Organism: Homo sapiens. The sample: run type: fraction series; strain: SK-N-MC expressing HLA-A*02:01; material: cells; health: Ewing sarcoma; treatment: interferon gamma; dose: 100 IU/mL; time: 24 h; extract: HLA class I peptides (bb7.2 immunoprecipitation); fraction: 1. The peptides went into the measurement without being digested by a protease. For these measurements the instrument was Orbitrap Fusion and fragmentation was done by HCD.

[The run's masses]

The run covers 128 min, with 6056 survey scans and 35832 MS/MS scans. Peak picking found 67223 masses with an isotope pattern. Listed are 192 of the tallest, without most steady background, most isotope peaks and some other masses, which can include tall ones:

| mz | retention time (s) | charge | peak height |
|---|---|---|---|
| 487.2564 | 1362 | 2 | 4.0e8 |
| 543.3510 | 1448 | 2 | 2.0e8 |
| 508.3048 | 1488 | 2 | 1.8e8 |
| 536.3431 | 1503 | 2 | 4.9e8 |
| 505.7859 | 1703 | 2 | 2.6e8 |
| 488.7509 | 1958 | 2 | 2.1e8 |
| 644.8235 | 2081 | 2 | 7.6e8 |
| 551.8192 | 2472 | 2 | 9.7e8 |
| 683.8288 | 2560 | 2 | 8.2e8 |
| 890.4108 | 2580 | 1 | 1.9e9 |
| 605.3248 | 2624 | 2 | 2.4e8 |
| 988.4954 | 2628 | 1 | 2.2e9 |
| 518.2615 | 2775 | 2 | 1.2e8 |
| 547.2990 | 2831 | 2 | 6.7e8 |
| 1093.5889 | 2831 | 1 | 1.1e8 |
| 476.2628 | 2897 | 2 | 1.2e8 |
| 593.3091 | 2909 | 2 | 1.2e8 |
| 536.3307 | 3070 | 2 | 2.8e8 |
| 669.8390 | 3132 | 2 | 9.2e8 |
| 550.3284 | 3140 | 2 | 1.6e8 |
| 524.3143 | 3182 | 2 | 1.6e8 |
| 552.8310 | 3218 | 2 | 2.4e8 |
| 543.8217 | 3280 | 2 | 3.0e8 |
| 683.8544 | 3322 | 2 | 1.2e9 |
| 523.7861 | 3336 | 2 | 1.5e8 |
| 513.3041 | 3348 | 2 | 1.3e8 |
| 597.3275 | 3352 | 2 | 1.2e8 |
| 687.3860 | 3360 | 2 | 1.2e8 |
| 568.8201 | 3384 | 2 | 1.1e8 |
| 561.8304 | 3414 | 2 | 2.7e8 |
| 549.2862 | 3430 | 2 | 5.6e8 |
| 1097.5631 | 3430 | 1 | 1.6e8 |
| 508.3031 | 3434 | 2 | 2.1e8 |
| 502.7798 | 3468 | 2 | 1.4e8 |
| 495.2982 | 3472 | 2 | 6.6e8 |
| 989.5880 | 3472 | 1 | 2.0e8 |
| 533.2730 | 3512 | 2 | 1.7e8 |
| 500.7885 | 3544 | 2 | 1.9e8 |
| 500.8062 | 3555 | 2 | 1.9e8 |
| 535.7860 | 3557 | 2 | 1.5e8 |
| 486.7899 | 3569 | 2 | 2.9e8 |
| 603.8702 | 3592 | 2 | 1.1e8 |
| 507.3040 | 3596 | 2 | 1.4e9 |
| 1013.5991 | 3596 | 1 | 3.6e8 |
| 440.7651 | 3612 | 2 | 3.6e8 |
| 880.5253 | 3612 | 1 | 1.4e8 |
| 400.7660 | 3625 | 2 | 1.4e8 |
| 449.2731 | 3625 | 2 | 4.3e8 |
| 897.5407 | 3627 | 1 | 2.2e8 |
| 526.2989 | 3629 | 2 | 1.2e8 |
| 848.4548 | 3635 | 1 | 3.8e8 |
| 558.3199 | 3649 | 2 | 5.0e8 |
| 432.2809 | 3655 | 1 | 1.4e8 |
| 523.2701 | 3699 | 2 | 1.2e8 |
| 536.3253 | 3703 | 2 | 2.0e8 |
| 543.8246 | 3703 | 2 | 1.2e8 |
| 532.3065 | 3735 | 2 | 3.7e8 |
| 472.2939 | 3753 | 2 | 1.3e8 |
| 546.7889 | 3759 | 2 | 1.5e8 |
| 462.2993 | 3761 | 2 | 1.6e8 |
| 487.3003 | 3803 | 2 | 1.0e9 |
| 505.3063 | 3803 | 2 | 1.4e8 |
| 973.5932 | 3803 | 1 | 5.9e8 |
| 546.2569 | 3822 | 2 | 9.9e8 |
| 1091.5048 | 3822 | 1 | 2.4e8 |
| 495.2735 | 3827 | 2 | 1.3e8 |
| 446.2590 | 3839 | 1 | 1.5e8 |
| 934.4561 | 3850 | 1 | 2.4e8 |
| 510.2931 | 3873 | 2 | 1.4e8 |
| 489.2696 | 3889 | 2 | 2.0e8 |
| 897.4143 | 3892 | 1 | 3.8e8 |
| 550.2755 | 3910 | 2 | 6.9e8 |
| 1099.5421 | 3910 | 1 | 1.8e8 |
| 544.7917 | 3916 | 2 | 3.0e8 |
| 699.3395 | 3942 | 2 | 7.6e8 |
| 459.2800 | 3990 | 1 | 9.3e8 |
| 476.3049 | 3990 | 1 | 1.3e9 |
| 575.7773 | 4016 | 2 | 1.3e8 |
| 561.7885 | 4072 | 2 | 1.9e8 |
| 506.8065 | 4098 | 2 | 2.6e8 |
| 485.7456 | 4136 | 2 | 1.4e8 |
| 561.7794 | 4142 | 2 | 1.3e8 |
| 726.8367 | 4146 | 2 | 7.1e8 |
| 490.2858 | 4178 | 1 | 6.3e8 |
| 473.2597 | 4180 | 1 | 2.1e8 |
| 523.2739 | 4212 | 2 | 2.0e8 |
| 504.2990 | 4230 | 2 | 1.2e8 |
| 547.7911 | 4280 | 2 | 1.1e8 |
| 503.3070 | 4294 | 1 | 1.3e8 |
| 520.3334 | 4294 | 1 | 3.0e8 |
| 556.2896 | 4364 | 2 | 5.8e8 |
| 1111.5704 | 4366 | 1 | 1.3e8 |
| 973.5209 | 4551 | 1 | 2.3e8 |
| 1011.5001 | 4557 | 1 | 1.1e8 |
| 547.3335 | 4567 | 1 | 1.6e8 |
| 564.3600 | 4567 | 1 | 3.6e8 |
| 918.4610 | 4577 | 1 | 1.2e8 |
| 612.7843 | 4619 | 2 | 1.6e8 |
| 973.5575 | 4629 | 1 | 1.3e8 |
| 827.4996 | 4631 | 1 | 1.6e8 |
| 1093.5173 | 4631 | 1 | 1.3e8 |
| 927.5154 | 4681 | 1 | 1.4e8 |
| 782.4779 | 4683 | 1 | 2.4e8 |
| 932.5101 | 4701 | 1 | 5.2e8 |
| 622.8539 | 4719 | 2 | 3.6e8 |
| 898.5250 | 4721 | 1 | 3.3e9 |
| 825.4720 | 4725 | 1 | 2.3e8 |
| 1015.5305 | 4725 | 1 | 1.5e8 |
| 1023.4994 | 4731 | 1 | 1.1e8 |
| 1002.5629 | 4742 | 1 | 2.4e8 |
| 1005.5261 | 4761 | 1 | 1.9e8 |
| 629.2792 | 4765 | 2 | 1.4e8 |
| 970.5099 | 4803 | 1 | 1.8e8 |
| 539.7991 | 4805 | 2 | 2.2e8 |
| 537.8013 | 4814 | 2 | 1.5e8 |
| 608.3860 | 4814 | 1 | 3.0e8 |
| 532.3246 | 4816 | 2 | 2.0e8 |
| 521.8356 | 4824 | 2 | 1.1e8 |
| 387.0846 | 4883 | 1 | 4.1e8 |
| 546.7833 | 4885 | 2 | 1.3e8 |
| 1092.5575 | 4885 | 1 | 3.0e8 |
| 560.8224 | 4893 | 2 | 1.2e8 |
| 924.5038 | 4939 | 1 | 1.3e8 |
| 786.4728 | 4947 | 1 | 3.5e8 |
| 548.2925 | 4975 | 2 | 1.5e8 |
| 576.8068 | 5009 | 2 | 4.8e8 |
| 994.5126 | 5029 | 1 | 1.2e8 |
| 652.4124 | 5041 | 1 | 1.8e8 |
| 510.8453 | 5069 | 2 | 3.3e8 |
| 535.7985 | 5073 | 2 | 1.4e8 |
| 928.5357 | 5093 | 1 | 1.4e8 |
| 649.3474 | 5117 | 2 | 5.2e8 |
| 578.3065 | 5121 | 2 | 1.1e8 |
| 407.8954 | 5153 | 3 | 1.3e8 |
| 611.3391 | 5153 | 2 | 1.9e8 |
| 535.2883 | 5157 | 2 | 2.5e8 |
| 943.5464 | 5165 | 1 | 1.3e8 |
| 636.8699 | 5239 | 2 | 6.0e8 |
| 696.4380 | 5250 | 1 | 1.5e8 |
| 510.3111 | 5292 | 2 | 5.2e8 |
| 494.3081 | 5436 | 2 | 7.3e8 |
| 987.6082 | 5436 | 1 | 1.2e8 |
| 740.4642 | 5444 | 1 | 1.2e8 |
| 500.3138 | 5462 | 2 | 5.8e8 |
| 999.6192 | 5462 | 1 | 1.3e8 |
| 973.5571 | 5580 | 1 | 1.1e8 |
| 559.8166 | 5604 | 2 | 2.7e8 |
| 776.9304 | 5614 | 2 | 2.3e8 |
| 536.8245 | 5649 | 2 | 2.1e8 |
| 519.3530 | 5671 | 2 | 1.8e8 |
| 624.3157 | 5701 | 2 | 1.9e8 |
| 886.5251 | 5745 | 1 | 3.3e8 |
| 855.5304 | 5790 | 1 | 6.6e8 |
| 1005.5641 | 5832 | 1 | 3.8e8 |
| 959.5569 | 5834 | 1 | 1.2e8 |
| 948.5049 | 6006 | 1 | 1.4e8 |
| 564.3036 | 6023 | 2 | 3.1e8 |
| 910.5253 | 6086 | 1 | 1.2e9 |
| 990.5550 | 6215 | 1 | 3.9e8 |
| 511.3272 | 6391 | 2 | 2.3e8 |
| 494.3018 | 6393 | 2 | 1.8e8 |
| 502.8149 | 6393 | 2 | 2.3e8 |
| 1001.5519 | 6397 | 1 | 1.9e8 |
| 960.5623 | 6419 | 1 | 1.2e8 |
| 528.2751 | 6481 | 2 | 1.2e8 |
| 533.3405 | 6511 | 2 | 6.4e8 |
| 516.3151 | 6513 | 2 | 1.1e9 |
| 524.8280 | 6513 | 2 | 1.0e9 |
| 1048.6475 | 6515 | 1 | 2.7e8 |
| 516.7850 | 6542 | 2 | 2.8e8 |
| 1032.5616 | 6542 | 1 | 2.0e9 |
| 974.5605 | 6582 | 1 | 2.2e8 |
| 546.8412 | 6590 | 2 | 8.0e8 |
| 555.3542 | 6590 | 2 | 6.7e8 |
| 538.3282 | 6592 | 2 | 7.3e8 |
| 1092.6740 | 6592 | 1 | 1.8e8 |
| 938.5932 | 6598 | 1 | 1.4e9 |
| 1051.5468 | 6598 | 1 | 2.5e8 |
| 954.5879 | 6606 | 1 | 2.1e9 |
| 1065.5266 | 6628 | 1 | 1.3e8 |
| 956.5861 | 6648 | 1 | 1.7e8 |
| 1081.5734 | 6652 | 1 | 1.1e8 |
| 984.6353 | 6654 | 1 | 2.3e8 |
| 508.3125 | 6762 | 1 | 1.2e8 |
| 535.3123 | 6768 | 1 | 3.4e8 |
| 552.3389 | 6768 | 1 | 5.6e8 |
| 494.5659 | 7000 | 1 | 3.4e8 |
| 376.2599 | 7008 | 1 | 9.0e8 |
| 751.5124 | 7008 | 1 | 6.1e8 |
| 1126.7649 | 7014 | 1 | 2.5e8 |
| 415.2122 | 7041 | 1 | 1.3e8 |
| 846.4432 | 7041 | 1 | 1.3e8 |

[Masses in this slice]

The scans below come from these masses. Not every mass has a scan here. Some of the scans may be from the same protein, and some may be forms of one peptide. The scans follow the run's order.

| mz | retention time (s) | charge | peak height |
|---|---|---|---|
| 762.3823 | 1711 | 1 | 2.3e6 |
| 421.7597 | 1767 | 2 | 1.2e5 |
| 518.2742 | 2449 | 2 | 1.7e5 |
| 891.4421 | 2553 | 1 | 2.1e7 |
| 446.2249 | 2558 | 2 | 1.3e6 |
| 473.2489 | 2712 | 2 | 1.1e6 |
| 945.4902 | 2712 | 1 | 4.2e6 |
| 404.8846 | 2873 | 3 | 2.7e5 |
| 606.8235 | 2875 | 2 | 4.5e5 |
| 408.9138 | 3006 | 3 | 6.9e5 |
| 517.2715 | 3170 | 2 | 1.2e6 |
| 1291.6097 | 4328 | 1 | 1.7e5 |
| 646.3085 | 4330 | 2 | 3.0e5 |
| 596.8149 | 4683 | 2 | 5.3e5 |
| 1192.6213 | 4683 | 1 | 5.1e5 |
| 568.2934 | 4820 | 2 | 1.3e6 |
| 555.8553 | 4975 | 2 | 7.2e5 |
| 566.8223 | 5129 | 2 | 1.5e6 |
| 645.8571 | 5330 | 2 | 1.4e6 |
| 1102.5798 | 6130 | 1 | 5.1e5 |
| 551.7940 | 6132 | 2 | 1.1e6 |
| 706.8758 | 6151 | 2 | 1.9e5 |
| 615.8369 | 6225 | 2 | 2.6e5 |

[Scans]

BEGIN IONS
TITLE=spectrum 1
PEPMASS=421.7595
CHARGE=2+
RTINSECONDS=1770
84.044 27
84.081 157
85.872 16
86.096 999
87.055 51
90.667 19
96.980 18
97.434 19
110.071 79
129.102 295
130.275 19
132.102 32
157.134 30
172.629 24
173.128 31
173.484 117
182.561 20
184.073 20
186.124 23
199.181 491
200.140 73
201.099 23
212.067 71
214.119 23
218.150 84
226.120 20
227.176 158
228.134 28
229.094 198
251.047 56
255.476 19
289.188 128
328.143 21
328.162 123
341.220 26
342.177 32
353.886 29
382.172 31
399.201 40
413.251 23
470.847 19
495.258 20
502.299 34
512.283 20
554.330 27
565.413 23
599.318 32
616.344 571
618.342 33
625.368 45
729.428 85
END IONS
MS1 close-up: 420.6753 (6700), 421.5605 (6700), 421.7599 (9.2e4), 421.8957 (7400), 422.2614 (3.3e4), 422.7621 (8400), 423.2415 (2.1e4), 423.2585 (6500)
Possible sequences:
1) LINNVAKA | 0.98
Peak assignments:
86.096: immonium L/I
616.344: y6
199.181: a2
229.094: internal NN
227.176: b2
84.081: immonium K-NH3
289.188: y3
328.162: internal NNV
729.428: y7
218.150: y2
200.140: y2-H2O
87.055: immonium N
625.368: b6
399.201: internal NNVA
502.299: y5
342.177: internal INN
599.318: y6-NH3
228.134: internal IN
554.330: b5
341.220: b3
214.119: internal NV
201.099: internal NN-CO
413.251: internal NVAK
186.124: internal NV-CO

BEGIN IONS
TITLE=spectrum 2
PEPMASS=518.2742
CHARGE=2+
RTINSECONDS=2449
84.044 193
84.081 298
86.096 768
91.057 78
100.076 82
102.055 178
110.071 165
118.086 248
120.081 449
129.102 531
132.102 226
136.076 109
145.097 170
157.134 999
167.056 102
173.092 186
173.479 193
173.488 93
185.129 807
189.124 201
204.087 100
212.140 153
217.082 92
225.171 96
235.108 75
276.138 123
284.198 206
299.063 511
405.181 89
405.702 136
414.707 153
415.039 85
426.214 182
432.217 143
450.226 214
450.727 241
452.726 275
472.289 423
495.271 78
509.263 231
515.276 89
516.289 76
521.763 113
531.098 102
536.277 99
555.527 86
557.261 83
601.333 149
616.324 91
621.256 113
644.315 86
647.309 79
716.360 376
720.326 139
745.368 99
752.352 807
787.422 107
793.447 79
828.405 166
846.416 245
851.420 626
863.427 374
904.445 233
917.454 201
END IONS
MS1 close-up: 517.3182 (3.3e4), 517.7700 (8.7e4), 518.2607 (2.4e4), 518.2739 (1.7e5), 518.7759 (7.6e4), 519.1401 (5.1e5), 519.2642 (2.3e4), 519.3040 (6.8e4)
Possible sequences:
1) ALVSEM[+15.9949]KEL | 0.99
Peak assignments:
157.134: a2
752.352: y6
185.129: b2
86.096: immonium L/I
851.420: y7
84.081: immonium K-NH3
452.726: b8++
904.445: b8
132.102: y1
284.198: b3
84.044: immonium E-H2O
426.214: y7++
102.055: immonium E
787.422: y7-CH4SO
536.277: y4
405.181: internal EM[+15.9949]K
647.309: b6
Likely interfering peptide: RLMNETTAV [z=2] - y1 118.086, y2 189.124, b4 515.276, b6 745.368, b7 846.416, b8 917.454

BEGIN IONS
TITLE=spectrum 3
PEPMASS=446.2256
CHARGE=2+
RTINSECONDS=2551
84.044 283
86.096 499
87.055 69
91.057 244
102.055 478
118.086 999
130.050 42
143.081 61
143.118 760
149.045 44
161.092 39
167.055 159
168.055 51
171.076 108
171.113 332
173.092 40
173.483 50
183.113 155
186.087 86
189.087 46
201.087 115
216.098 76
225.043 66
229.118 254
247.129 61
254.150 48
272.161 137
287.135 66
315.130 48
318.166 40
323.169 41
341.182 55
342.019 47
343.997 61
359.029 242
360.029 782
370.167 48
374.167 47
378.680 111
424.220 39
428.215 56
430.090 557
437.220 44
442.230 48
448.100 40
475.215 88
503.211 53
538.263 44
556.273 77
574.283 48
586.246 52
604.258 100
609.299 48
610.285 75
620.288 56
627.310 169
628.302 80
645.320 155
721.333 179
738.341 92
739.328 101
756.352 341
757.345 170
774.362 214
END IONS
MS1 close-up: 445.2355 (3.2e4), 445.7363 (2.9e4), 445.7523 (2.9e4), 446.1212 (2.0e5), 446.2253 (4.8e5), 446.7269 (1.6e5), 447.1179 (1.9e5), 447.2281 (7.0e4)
Possible sequences:
1) GLTSTNAEV | 0.99
Peak assignments:
118.086: y1
143.118: a2
86.096: immonium L/I
102.055: immonium E
756.352: b8-H2O
171.113: b2
84.044: immonium E-H2O
229.118: y2-H2O
774.362: b8
721.333: y7
627.310: b7-H2O
645.320: b7
272.161: b3
201.087: internal AE
171.076: internal TS-H2O
186.087: internal NA
556.273: b6-H2O
216.098: internal TN
87.055: immonium N
287.135: internal TNA
247.129: y2
620.288: y6
341.182: b4-H2O
574.283: b6
315.130: internal NAE
442.230: b5-H2O
254.150: b3-H2O
374.167: internal STNA
189.087: internal TS
437.220: precursor-H2O++
173.092: internal AE-CO
318.166: y3
161.092: internal TS-CO

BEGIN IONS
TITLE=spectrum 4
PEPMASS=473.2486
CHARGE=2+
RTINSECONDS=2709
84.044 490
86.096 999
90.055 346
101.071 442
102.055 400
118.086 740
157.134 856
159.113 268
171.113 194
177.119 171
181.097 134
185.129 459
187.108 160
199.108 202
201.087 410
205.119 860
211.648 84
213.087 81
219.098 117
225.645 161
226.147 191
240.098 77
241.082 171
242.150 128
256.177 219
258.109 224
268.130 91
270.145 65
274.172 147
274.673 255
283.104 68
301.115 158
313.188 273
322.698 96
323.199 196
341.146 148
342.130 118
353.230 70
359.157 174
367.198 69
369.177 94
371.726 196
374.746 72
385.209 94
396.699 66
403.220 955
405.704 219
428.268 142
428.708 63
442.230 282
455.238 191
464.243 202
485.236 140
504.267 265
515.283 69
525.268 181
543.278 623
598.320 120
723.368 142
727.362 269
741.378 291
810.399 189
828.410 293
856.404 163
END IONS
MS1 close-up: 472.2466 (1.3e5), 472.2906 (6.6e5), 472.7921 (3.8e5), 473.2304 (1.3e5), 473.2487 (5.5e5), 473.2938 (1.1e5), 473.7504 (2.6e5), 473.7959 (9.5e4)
Possible sequences:
1) ALQETPTSV | 0.99
Peak assignments:
86.096: immonium L/I
403.220: y4
205.119: y2
157.134: a2
118.086: y1
543.278: b5
84.044: immonium E-H2O
185.129: b2
101.071: immonium Q
102.055: immonium E
828.410: b8
741.378: b7
442.230: b4
313.188: b3
504.267: y5
258.109: internal QE
199.108: internal TP
464.243: precursor-H2O++
171.113: internal TP-CO
810.399: b8-H2O
525.268: b5-H2O
359.157: internal QET
187.108: y2-H2O
341.146: internal QET-H2O
723.368: b7-H2O
181.097: internal TP-H2O
242.150: internal LQ
385.209: y4-H2O
240.098: internal QE-H2O
515.283: a5

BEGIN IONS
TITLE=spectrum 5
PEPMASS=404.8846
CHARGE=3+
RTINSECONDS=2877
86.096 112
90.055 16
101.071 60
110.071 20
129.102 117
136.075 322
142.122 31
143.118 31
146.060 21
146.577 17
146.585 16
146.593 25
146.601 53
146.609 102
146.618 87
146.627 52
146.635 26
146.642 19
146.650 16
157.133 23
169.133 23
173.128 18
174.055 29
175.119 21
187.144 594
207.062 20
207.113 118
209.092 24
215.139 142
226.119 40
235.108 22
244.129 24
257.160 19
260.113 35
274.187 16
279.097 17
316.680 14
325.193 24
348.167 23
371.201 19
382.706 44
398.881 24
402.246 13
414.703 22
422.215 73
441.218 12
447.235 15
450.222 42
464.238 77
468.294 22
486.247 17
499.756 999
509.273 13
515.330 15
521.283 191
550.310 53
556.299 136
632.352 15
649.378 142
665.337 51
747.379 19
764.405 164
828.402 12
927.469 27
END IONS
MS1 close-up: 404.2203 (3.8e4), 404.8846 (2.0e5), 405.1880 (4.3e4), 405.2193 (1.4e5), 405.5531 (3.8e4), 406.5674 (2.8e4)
Possible sequences:
1) TIVAYGNLHPQ | 0.95
Peak assignments:
499.756: y9++
187.144: a2
136.075: immonium Y
215.139: b2
556.299: y10++
207.113: internal AY-CO
86.096: immonium L/I
422.215: internal GNLH
101.071: immonium Q
665.337: y6
450.222: y8++
226.119: y2-H2O
398.881: precursor-H2O+++
244.129: y2
235.108: internal AY
414.703: y7++
110.071: immonium H
371.201: y10+++
828.402: y7

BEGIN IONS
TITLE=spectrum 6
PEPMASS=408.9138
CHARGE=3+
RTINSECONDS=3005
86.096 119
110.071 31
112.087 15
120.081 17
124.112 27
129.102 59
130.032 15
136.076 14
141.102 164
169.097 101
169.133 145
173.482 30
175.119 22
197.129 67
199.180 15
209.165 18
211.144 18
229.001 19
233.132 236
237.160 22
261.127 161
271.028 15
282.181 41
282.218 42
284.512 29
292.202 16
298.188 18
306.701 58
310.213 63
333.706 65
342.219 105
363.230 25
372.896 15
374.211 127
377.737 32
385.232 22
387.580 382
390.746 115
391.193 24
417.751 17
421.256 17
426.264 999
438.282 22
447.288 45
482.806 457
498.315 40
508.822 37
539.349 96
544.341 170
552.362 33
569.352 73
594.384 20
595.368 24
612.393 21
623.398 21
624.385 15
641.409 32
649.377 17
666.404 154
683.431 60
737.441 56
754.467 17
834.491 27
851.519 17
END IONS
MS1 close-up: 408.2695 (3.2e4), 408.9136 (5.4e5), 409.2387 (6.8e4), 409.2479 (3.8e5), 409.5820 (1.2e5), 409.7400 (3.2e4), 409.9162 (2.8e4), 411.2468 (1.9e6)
Possible sequences:
1) M[+15.9949]LLPAPALRRA | 0.95
Peak assignments:
426.264: y8++
482.806: y9++
387.580: precursor-CH4SO+++
233.132: a2
141.102: internal PA-CO
261.127: b2
666.404: y6-NH3
374.211: b3
86.096: immonium L/I
342.219: y6++
169.097: internal PA
539.349: y10++
569.352: y5-NH3
197.129: b2-CH4SO
333.706: y6-NH3++
310.213: b3-CH4SO
683.431: y6
737.441: y7-NH3
282.181: internal LPA
498.315: y4-NH3
377.737: y7++
284.512: y8+++
834.491: y8-NH3
385.232: y3-NH3
438.282: internal PALR
594.384: internal PALRR
211.144: internal LP
754.467: y7
417.751: y8-NH3++
851.519: y8
112.087: immonium R-NH3

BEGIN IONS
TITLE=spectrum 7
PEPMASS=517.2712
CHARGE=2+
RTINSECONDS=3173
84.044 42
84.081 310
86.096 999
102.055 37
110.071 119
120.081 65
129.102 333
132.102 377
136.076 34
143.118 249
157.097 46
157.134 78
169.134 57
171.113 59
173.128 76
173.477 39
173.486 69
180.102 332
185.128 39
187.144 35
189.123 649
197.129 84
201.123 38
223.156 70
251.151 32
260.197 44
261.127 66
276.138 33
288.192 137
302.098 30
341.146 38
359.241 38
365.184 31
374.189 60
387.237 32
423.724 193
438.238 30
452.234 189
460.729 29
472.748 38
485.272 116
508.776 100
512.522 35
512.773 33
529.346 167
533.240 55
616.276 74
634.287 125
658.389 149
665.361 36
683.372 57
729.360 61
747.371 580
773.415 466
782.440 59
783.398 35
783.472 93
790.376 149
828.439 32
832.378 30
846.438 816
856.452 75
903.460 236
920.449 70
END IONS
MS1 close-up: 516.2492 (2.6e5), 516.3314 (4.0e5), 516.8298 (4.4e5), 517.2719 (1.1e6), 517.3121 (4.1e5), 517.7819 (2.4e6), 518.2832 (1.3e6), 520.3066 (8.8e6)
Possible sequences:
1) LM[+15.9949]DEGLRLA | 0.99
Peak assignments:
86.096: immonium L/I
773.415: y7
529.346: y5
658.389: y6
485.272: precursor-CH4SO++
197.129: b2-CH4SO
856.452: y8-CH4SO
920.449: y8
261.127: b2
84.044: immonium E-H2O
185.128: y2-H2O
472.748: b8++
359.241: y3
102.055: immonium E
302.098: internal DEG
460.729: y8++
Likely interfering peptide: KM[+15.9949]QETLVGL [z=2] - y1 132.102, y2 189.123, b2 276.138, y3 288.192, b4 533.240, b5 634.287, b6 747.371, b7 846.438, b8 903.460

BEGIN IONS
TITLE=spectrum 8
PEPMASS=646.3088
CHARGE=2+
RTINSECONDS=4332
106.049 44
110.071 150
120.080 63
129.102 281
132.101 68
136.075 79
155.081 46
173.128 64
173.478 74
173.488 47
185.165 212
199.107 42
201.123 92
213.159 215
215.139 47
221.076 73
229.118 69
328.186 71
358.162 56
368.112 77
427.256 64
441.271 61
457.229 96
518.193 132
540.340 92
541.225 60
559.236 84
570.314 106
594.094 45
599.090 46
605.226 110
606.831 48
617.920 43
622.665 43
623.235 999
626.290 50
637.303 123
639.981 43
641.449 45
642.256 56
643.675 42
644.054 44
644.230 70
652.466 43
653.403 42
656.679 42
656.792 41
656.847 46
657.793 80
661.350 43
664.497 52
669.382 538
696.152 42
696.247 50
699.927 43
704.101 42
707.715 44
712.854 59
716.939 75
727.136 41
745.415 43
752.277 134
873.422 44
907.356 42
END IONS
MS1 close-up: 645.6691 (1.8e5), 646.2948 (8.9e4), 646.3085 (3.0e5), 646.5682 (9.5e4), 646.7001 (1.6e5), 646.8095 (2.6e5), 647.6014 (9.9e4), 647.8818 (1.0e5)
Possible sequences:
1) VLVDLEPGTM[+15.9949]DS | 0.99
Peak assignments:
623.235: y6
669.382: b6
213.159: b2
185.165: a2
752.277: y7
518.193: internal PGTM[+15.9949]D
637.303: precursor-H2O++
605.226: y6-H2O
457.229: internal VDLE
540.340: b5
201.123: internal DL-CO
559.236: y6-CH4SO
368.112: y3
221.076: y2
328.186: internal LVD
229.118: internal DL
427.256: b4
441.271: internal LVDL
358.162: internal DLE
155.081: internal PG
106.049: y1

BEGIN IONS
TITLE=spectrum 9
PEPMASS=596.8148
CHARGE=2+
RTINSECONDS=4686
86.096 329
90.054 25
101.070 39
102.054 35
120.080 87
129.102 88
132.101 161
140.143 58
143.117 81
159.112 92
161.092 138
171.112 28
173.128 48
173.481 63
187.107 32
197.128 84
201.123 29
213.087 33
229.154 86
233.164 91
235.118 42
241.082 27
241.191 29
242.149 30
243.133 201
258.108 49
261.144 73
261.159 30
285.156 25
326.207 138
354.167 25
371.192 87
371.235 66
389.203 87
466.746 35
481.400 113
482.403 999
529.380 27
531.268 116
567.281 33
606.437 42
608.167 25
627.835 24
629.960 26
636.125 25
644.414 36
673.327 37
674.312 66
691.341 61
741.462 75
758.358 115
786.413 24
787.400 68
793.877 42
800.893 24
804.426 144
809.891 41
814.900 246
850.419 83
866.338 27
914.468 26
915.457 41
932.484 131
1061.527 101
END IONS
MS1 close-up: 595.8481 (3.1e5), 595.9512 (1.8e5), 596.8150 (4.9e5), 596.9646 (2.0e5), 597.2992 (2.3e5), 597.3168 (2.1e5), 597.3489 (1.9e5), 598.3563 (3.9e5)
Possible sequences:
1) FIGNSTAIQEL | 0.99
Peak assignments:
86.096: immonium L/I
243.133: y2-H2O
132.101: y1
804.426: b8
932.484: b9
1061.527: b10
233.164: a2
120.080: immonium F
371.192: y3-H2O
389.203: y3
261.144: y2
787.400: b8-NH3
674.312: b7-NH3
691.341: b7
915.457: b9-NH3
101.070: immonium Q
673.327: b7-H2O
102.054: immonium E
261.159: b2
914.468: b9-H2O
285.156: internal IGN
786.413: b8-H2O

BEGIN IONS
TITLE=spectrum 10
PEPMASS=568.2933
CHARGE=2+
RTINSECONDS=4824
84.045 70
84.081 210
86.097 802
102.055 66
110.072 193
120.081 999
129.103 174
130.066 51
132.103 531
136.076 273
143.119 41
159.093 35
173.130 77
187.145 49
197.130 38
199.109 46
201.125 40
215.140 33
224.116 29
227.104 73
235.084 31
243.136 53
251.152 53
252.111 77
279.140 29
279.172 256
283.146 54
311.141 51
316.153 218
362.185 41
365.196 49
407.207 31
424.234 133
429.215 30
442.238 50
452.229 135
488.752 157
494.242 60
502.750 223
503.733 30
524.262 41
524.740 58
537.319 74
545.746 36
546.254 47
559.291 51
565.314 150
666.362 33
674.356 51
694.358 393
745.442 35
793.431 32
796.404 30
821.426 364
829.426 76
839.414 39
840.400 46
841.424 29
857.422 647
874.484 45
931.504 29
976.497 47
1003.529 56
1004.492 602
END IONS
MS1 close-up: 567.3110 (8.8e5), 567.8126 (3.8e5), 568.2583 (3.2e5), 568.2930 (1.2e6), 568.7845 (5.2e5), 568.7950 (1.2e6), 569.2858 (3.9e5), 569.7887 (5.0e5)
Possible sequences:
1) SLNHLEYFI | 0.99
Peak assignments:
120.081: immonium F
86.097: immonium L/I
857.422: b7
1004.492: b8
132.103: y1
694.358: b6
821.426: y6
136.076: immonium Y
279.172: y2
502.750: b8++
110.072: immonium H
565.314: b5
452.229: b4
424.234: a4
252.111: internal NH
173.130: a2
829.426: a7
537.319: a5
84.045: immonium E-H2O
102.055: immonium E
494.242: b8-NH3++
283.146: internal YF-CO
251.152: internal HL
243.136: internal LE
559.291: precursor-H2O++
311.141: internal YF
442.238: y3
365.196: internal LNH
976.497: a8
840.400: b7-NH3
201.125: b2
839.414: b7-H2O
215.140: internal LE-CO
666.362: a6
429.215: b7++
224.116: internal NH-CO

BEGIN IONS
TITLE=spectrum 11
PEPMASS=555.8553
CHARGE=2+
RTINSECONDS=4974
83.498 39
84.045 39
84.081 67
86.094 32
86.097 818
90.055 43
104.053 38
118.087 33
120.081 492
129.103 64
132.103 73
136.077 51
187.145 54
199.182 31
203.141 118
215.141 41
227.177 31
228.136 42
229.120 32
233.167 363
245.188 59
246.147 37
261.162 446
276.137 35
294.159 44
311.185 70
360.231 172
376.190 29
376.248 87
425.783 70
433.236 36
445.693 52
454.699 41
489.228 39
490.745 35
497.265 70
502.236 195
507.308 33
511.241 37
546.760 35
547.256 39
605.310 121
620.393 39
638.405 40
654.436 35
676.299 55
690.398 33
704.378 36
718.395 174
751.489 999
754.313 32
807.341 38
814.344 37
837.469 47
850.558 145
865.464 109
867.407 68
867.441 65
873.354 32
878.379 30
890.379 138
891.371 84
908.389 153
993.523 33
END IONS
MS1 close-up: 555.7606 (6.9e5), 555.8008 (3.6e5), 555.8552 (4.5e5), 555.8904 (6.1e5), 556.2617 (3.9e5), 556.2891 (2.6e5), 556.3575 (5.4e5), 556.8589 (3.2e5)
Possible sequences:
1) FLVPGRPVIL | 0.95
Peak assignments:
751.489: y7
86.097: immonium L/I
120.081: immonium F
261.162: b2
233.167: a2
360.231: b3
850.558: y8
376.248: y7++
132.103: y1
311.185: internal PGR
425.783: y8++
245.188: y2
620.393: internal PGRPVI
654.436: y6
507.308: internal PGRPV
227.177: y2-H2O

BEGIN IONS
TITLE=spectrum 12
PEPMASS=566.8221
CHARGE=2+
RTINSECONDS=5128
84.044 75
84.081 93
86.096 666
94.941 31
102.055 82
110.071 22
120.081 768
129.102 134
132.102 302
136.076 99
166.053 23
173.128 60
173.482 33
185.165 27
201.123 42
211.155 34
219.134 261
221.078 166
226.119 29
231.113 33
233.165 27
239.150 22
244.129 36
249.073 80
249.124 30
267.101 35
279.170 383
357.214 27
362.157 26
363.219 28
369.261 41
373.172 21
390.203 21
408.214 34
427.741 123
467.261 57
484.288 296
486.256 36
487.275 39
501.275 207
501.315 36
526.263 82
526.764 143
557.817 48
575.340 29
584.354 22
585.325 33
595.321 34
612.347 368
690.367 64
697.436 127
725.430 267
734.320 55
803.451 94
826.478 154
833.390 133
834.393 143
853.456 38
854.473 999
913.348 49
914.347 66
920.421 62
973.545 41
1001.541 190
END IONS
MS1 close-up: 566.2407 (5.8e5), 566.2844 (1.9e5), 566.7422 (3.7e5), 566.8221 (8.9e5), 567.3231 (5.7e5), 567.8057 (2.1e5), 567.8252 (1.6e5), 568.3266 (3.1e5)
Possible sequences:
1) RVLDQIEFL | 0.99
Peak assignments:
854.473: b7
120.081: immonium F
86.096: immonium L/I
279.170: y2
612.347: b5
132.102: y1
484.288: b4
725.430: b6
501.275: b8++
1001.541: b8
826.478: a7
697.436: a6
427.741: b7++
102.055: immonium E
84.044: immonium E-H2O
467.261: b4-NH3
557.817: precursor-H2O++
369.261: b3
973.545: a8
595.321: b5-NH3
408.214: y3
363.219: b6++
584.354: a5
239.150: b2-NH3
390.203: y3-H2O

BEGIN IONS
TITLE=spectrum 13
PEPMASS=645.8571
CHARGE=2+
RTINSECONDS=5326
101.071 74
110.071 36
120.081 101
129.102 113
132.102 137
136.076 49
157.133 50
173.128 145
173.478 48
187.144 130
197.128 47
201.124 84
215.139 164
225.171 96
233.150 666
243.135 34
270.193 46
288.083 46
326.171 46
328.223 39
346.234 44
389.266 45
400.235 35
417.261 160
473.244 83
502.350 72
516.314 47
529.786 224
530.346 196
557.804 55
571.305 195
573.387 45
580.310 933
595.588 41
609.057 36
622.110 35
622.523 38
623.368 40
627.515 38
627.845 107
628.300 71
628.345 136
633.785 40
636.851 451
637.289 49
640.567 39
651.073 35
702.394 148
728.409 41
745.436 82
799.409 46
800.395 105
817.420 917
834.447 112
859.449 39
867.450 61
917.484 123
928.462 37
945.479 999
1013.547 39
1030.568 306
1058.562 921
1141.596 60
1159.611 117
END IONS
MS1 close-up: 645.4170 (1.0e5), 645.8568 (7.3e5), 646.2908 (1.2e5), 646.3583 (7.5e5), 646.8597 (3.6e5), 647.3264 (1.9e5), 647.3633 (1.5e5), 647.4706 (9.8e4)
Possible sequences:
1) RLFLDGDQLTL | 0.99
Peak assignments:
945.479: b8
580.310: b10++
1058.562: b9
817.420: b7
233.150: y2
636.851: precursor-H2O++
1030.568: a9
529.786: b9++
530.346: b4
571.305: y5-H2O
215.139: y2-H2O
417.261: b3
702.394: b6
132.102: y1
628.345: b5-NH3
917.484: a8
1159.611: b10
800.395: b7-NH3
120.081: immonium F
473.244: b8++
101.071: immonium Q
502.350: a4
1141.596: b10-H2O
799.409: b7-H2O
288.083: internal DGD
270.193: b2
389.266: a3
346.234: y3
328.223: y3-H2O
400.235: b3-NH3

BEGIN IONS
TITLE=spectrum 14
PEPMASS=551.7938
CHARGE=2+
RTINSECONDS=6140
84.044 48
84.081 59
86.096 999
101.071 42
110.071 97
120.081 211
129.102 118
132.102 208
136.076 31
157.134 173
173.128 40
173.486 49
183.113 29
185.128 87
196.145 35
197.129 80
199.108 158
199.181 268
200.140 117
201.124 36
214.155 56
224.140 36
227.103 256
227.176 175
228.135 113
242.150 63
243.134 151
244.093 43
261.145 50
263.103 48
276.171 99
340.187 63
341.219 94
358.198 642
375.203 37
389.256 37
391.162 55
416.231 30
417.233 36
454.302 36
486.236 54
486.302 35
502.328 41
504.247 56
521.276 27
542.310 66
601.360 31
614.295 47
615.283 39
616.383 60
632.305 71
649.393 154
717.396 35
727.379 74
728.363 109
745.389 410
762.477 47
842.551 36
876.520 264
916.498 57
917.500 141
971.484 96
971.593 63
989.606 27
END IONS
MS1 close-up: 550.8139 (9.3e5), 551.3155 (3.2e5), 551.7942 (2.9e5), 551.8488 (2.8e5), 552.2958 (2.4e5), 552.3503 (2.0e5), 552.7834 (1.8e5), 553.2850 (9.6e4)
Possible sequences:
1) QLFDQIPEL | 0.98
Peak assignments:
86.096: immonium L/I
358.198: y3
745.389: b6
227.103: internal PE
120.081: immonium F
132.102: y1
199.108: internal PE-CO
243.134: y2-H2O
728.363: b6-NH3
971.484: b8
727.379: b6-H2O
632.305: b5
242.150: b2
340.187: y3-H2O
214.155: a2
504.247: b4
391.162: internal FDQ
486.236: b4-H2O
261.145: y2
263.103: internal FD
84.044: immonium E-H2O
614.295: b5-H2O
244.093: internal DQ
101.071: a1
615.283: b5-NH3
224.140: b2-H2O
717.396: a6

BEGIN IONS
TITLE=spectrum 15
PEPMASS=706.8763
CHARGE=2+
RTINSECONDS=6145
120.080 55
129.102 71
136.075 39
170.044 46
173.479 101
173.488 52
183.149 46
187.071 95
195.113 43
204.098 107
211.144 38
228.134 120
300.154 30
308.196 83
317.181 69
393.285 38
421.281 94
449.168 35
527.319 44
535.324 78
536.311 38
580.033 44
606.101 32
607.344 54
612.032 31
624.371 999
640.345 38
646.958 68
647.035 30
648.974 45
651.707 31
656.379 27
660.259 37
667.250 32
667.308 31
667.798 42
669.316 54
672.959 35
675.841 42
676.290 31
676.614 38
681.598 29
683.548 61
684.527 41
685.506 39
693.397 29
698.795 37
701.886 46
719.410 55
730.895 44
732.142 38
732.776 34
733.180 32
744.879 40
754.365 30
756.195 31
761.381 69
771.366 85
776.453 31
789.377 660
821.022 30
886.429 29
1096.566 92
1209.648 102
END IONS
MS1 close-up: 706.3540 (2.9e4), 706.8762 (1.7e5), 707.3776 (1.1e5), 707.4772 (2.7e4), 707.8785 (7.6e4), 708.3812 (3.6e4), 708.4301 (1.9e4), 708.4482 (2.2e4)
Possible sequences:
1) VQFDEGLPPILNA | 0.99
Peak assignments:
624.371: y6
789.377: b7
228.134: b2
204.098: y2
1209.648: b11
187.071: y2-NH3
421.281: internal LPPI
1096.566: b10
771.366: b7-H2O
308.196: internal LPP
535.324: internal PPILN
761.381: a7
317.181: y3
120.080: immonium F
607.344: y6-NH3
183.149: internal LP-CO
527.319: y5
195.113: internal PP
211.144: internal LP
449.168: internal FDEG
676.290: b6
300.154: y3-NH3
886.429: b8

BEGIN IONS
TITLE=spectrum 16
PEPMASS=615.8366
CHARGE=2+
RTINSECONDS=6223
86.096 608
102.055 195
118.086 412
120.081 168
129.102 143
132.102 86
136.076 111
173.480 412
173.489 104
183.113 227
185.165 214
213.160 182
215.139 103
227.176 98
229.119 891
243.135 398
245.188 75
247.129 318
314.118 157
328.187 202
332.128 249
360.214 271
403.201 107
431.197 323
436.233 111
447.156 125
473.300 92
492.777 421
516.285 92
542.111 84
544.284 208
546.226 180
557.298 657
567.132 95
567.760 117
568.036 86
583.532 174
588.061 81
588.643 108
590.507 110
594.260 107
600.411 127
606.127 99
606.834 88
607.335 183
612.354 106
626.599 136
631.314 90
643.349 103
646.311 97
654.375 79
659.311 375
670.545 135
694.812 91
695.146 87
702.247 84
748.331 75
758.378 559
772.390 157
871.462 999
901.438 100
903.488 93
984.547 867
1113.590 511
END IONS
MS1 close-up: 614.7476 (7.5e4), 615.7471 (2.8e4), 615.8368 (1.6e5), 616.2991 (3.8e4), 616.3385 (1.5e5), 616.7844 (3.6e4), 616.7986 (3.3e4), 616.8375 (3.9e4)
Possible sequences:
1) VLDPSM[+15.9949]VILEV | 0.99
Peak assignments:
871.462: b8
229.119: y2-H2O
984.547: b9
86.096: immonium L/I
758.378: b7
1113.590: b10
118.086: y1
243.135: internal LE
659.311: b6
431.197: internal PSM[+15.9949]V
247.129: y2
360.214: y3
332.128: internal PSM[+15.9949]
185.165: a2
544.284: internal PSM[+15.9949]VI
328.187: b3
102.055: immonium E
213.160: b2
314.118: internal PSM[+15.9949]-H2O
447.156: internal DPSM[+15.9949]
215.139: internal LE-CO
227.176: internal IL
903.488: y8
473.300: y4
631.314: a6
606.834: precursor-H2O++

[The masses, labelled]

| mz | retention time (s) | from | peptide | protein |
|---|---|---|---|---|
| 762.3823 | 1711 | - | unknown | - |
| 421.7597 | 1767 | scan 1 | LINNVAKA | ATP5F1B |
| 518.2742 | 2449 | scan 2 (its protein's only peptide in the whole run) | ALVSEM[+15.9949]KEL | BEND5 (rests on one peptide) |
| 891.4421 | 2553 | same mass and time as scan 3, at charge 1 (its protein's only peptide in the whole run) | GLTSTNAEV | TFDP2 (rests on one peptide) |
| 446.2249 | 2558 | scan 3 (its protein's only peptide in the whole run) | GLTSTNAEV | TFDP2 (rests on one peptide) |
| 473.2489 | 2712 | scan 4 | ALQETPTSV | IFIT1 |
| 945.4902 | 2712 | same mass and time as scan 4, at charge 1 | ALQETPTSV | IFIT1 |
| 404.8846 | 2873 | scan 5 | TIVAYGNLHPQ | TRIM62 |
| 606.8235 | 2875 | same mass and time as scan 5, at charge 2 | TIVAYGNLHPQ | TRIM62 |
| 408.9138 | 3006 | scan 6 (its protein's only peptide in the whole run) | M[+15.9949]LLPAPALRRA | ALDH4A1 (rests on one peptide) |
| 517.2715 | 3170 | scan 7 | LM[+15.9949]DEGLRLA | NAB2 |
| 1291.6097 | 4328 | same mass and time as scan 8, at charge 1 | VLVDLEPGTM[+15.9949]DS | TUBB4A (or a close relative) |
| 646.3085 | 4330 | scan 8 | VLVDLEPGTM[+15.9949]DS | TUBB4A (or a close relative) |
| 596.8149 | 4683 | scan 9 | FIGNSTAIQEL | TUBB4A (or a close relative) |
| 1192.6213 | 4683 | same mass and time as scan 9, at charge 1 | FIGNSTAIQEL | TUBB4A (or a close relative) |
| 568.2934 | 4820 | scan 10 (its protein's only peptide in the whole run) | SLNHLEYFI | ZWILCH (rests on one peptide) |
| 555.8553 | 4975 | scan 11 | FLVPGRPVIL | KDM8 |
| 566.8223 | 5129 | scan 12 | RVLDQIEFL | IFIT1 |
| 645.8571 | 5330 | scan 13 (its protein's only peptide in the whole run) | RLFLDGDQLTL | CLIC2 (rests on one peptide) |
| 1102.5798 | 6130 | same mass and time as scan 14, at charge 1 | QLFDQIPEL | KDM8 |
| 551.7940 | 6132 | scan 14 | QLFDQIPEL | KDM8 |
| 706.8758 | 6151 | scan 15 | VQFDEGLPPILNA | ATP5F1B |
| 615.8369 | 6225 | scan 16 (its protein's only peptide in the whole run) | VLDPSM[+15.9949]VILEV | ANAPC2 (rests on one peptide) |

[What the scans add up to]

- Scans 1 and 15: 2 peptides of ATP synthase F(1) complex subunit beta, mitochondrial (ATP5F1B, P06576). These scans cover residues 73-85 and 219-226 of its 529 residues.
- Scans 4 and 12: 2 peptides of Antiviral innate immune response effector IFIT1 (IFIT1, P09914). These scans cover residues 38-46 and 277-285 of its 478 residues.
- Scans 8 and 9: 2 peptides of Tubulin beta-4A chain (TUBB4A, P04350). These scans cover residues 64-75 and 367-377 of its 444 residues. Each could also come from a close relative.
- Scans 11 and 14: 2 peptides of Bifunctional peptidase and arginyl-hydroxylase JMJD5 (KDM8, Q8N371). These scans cover residues 199-208 and 277-285 of its 416 residues.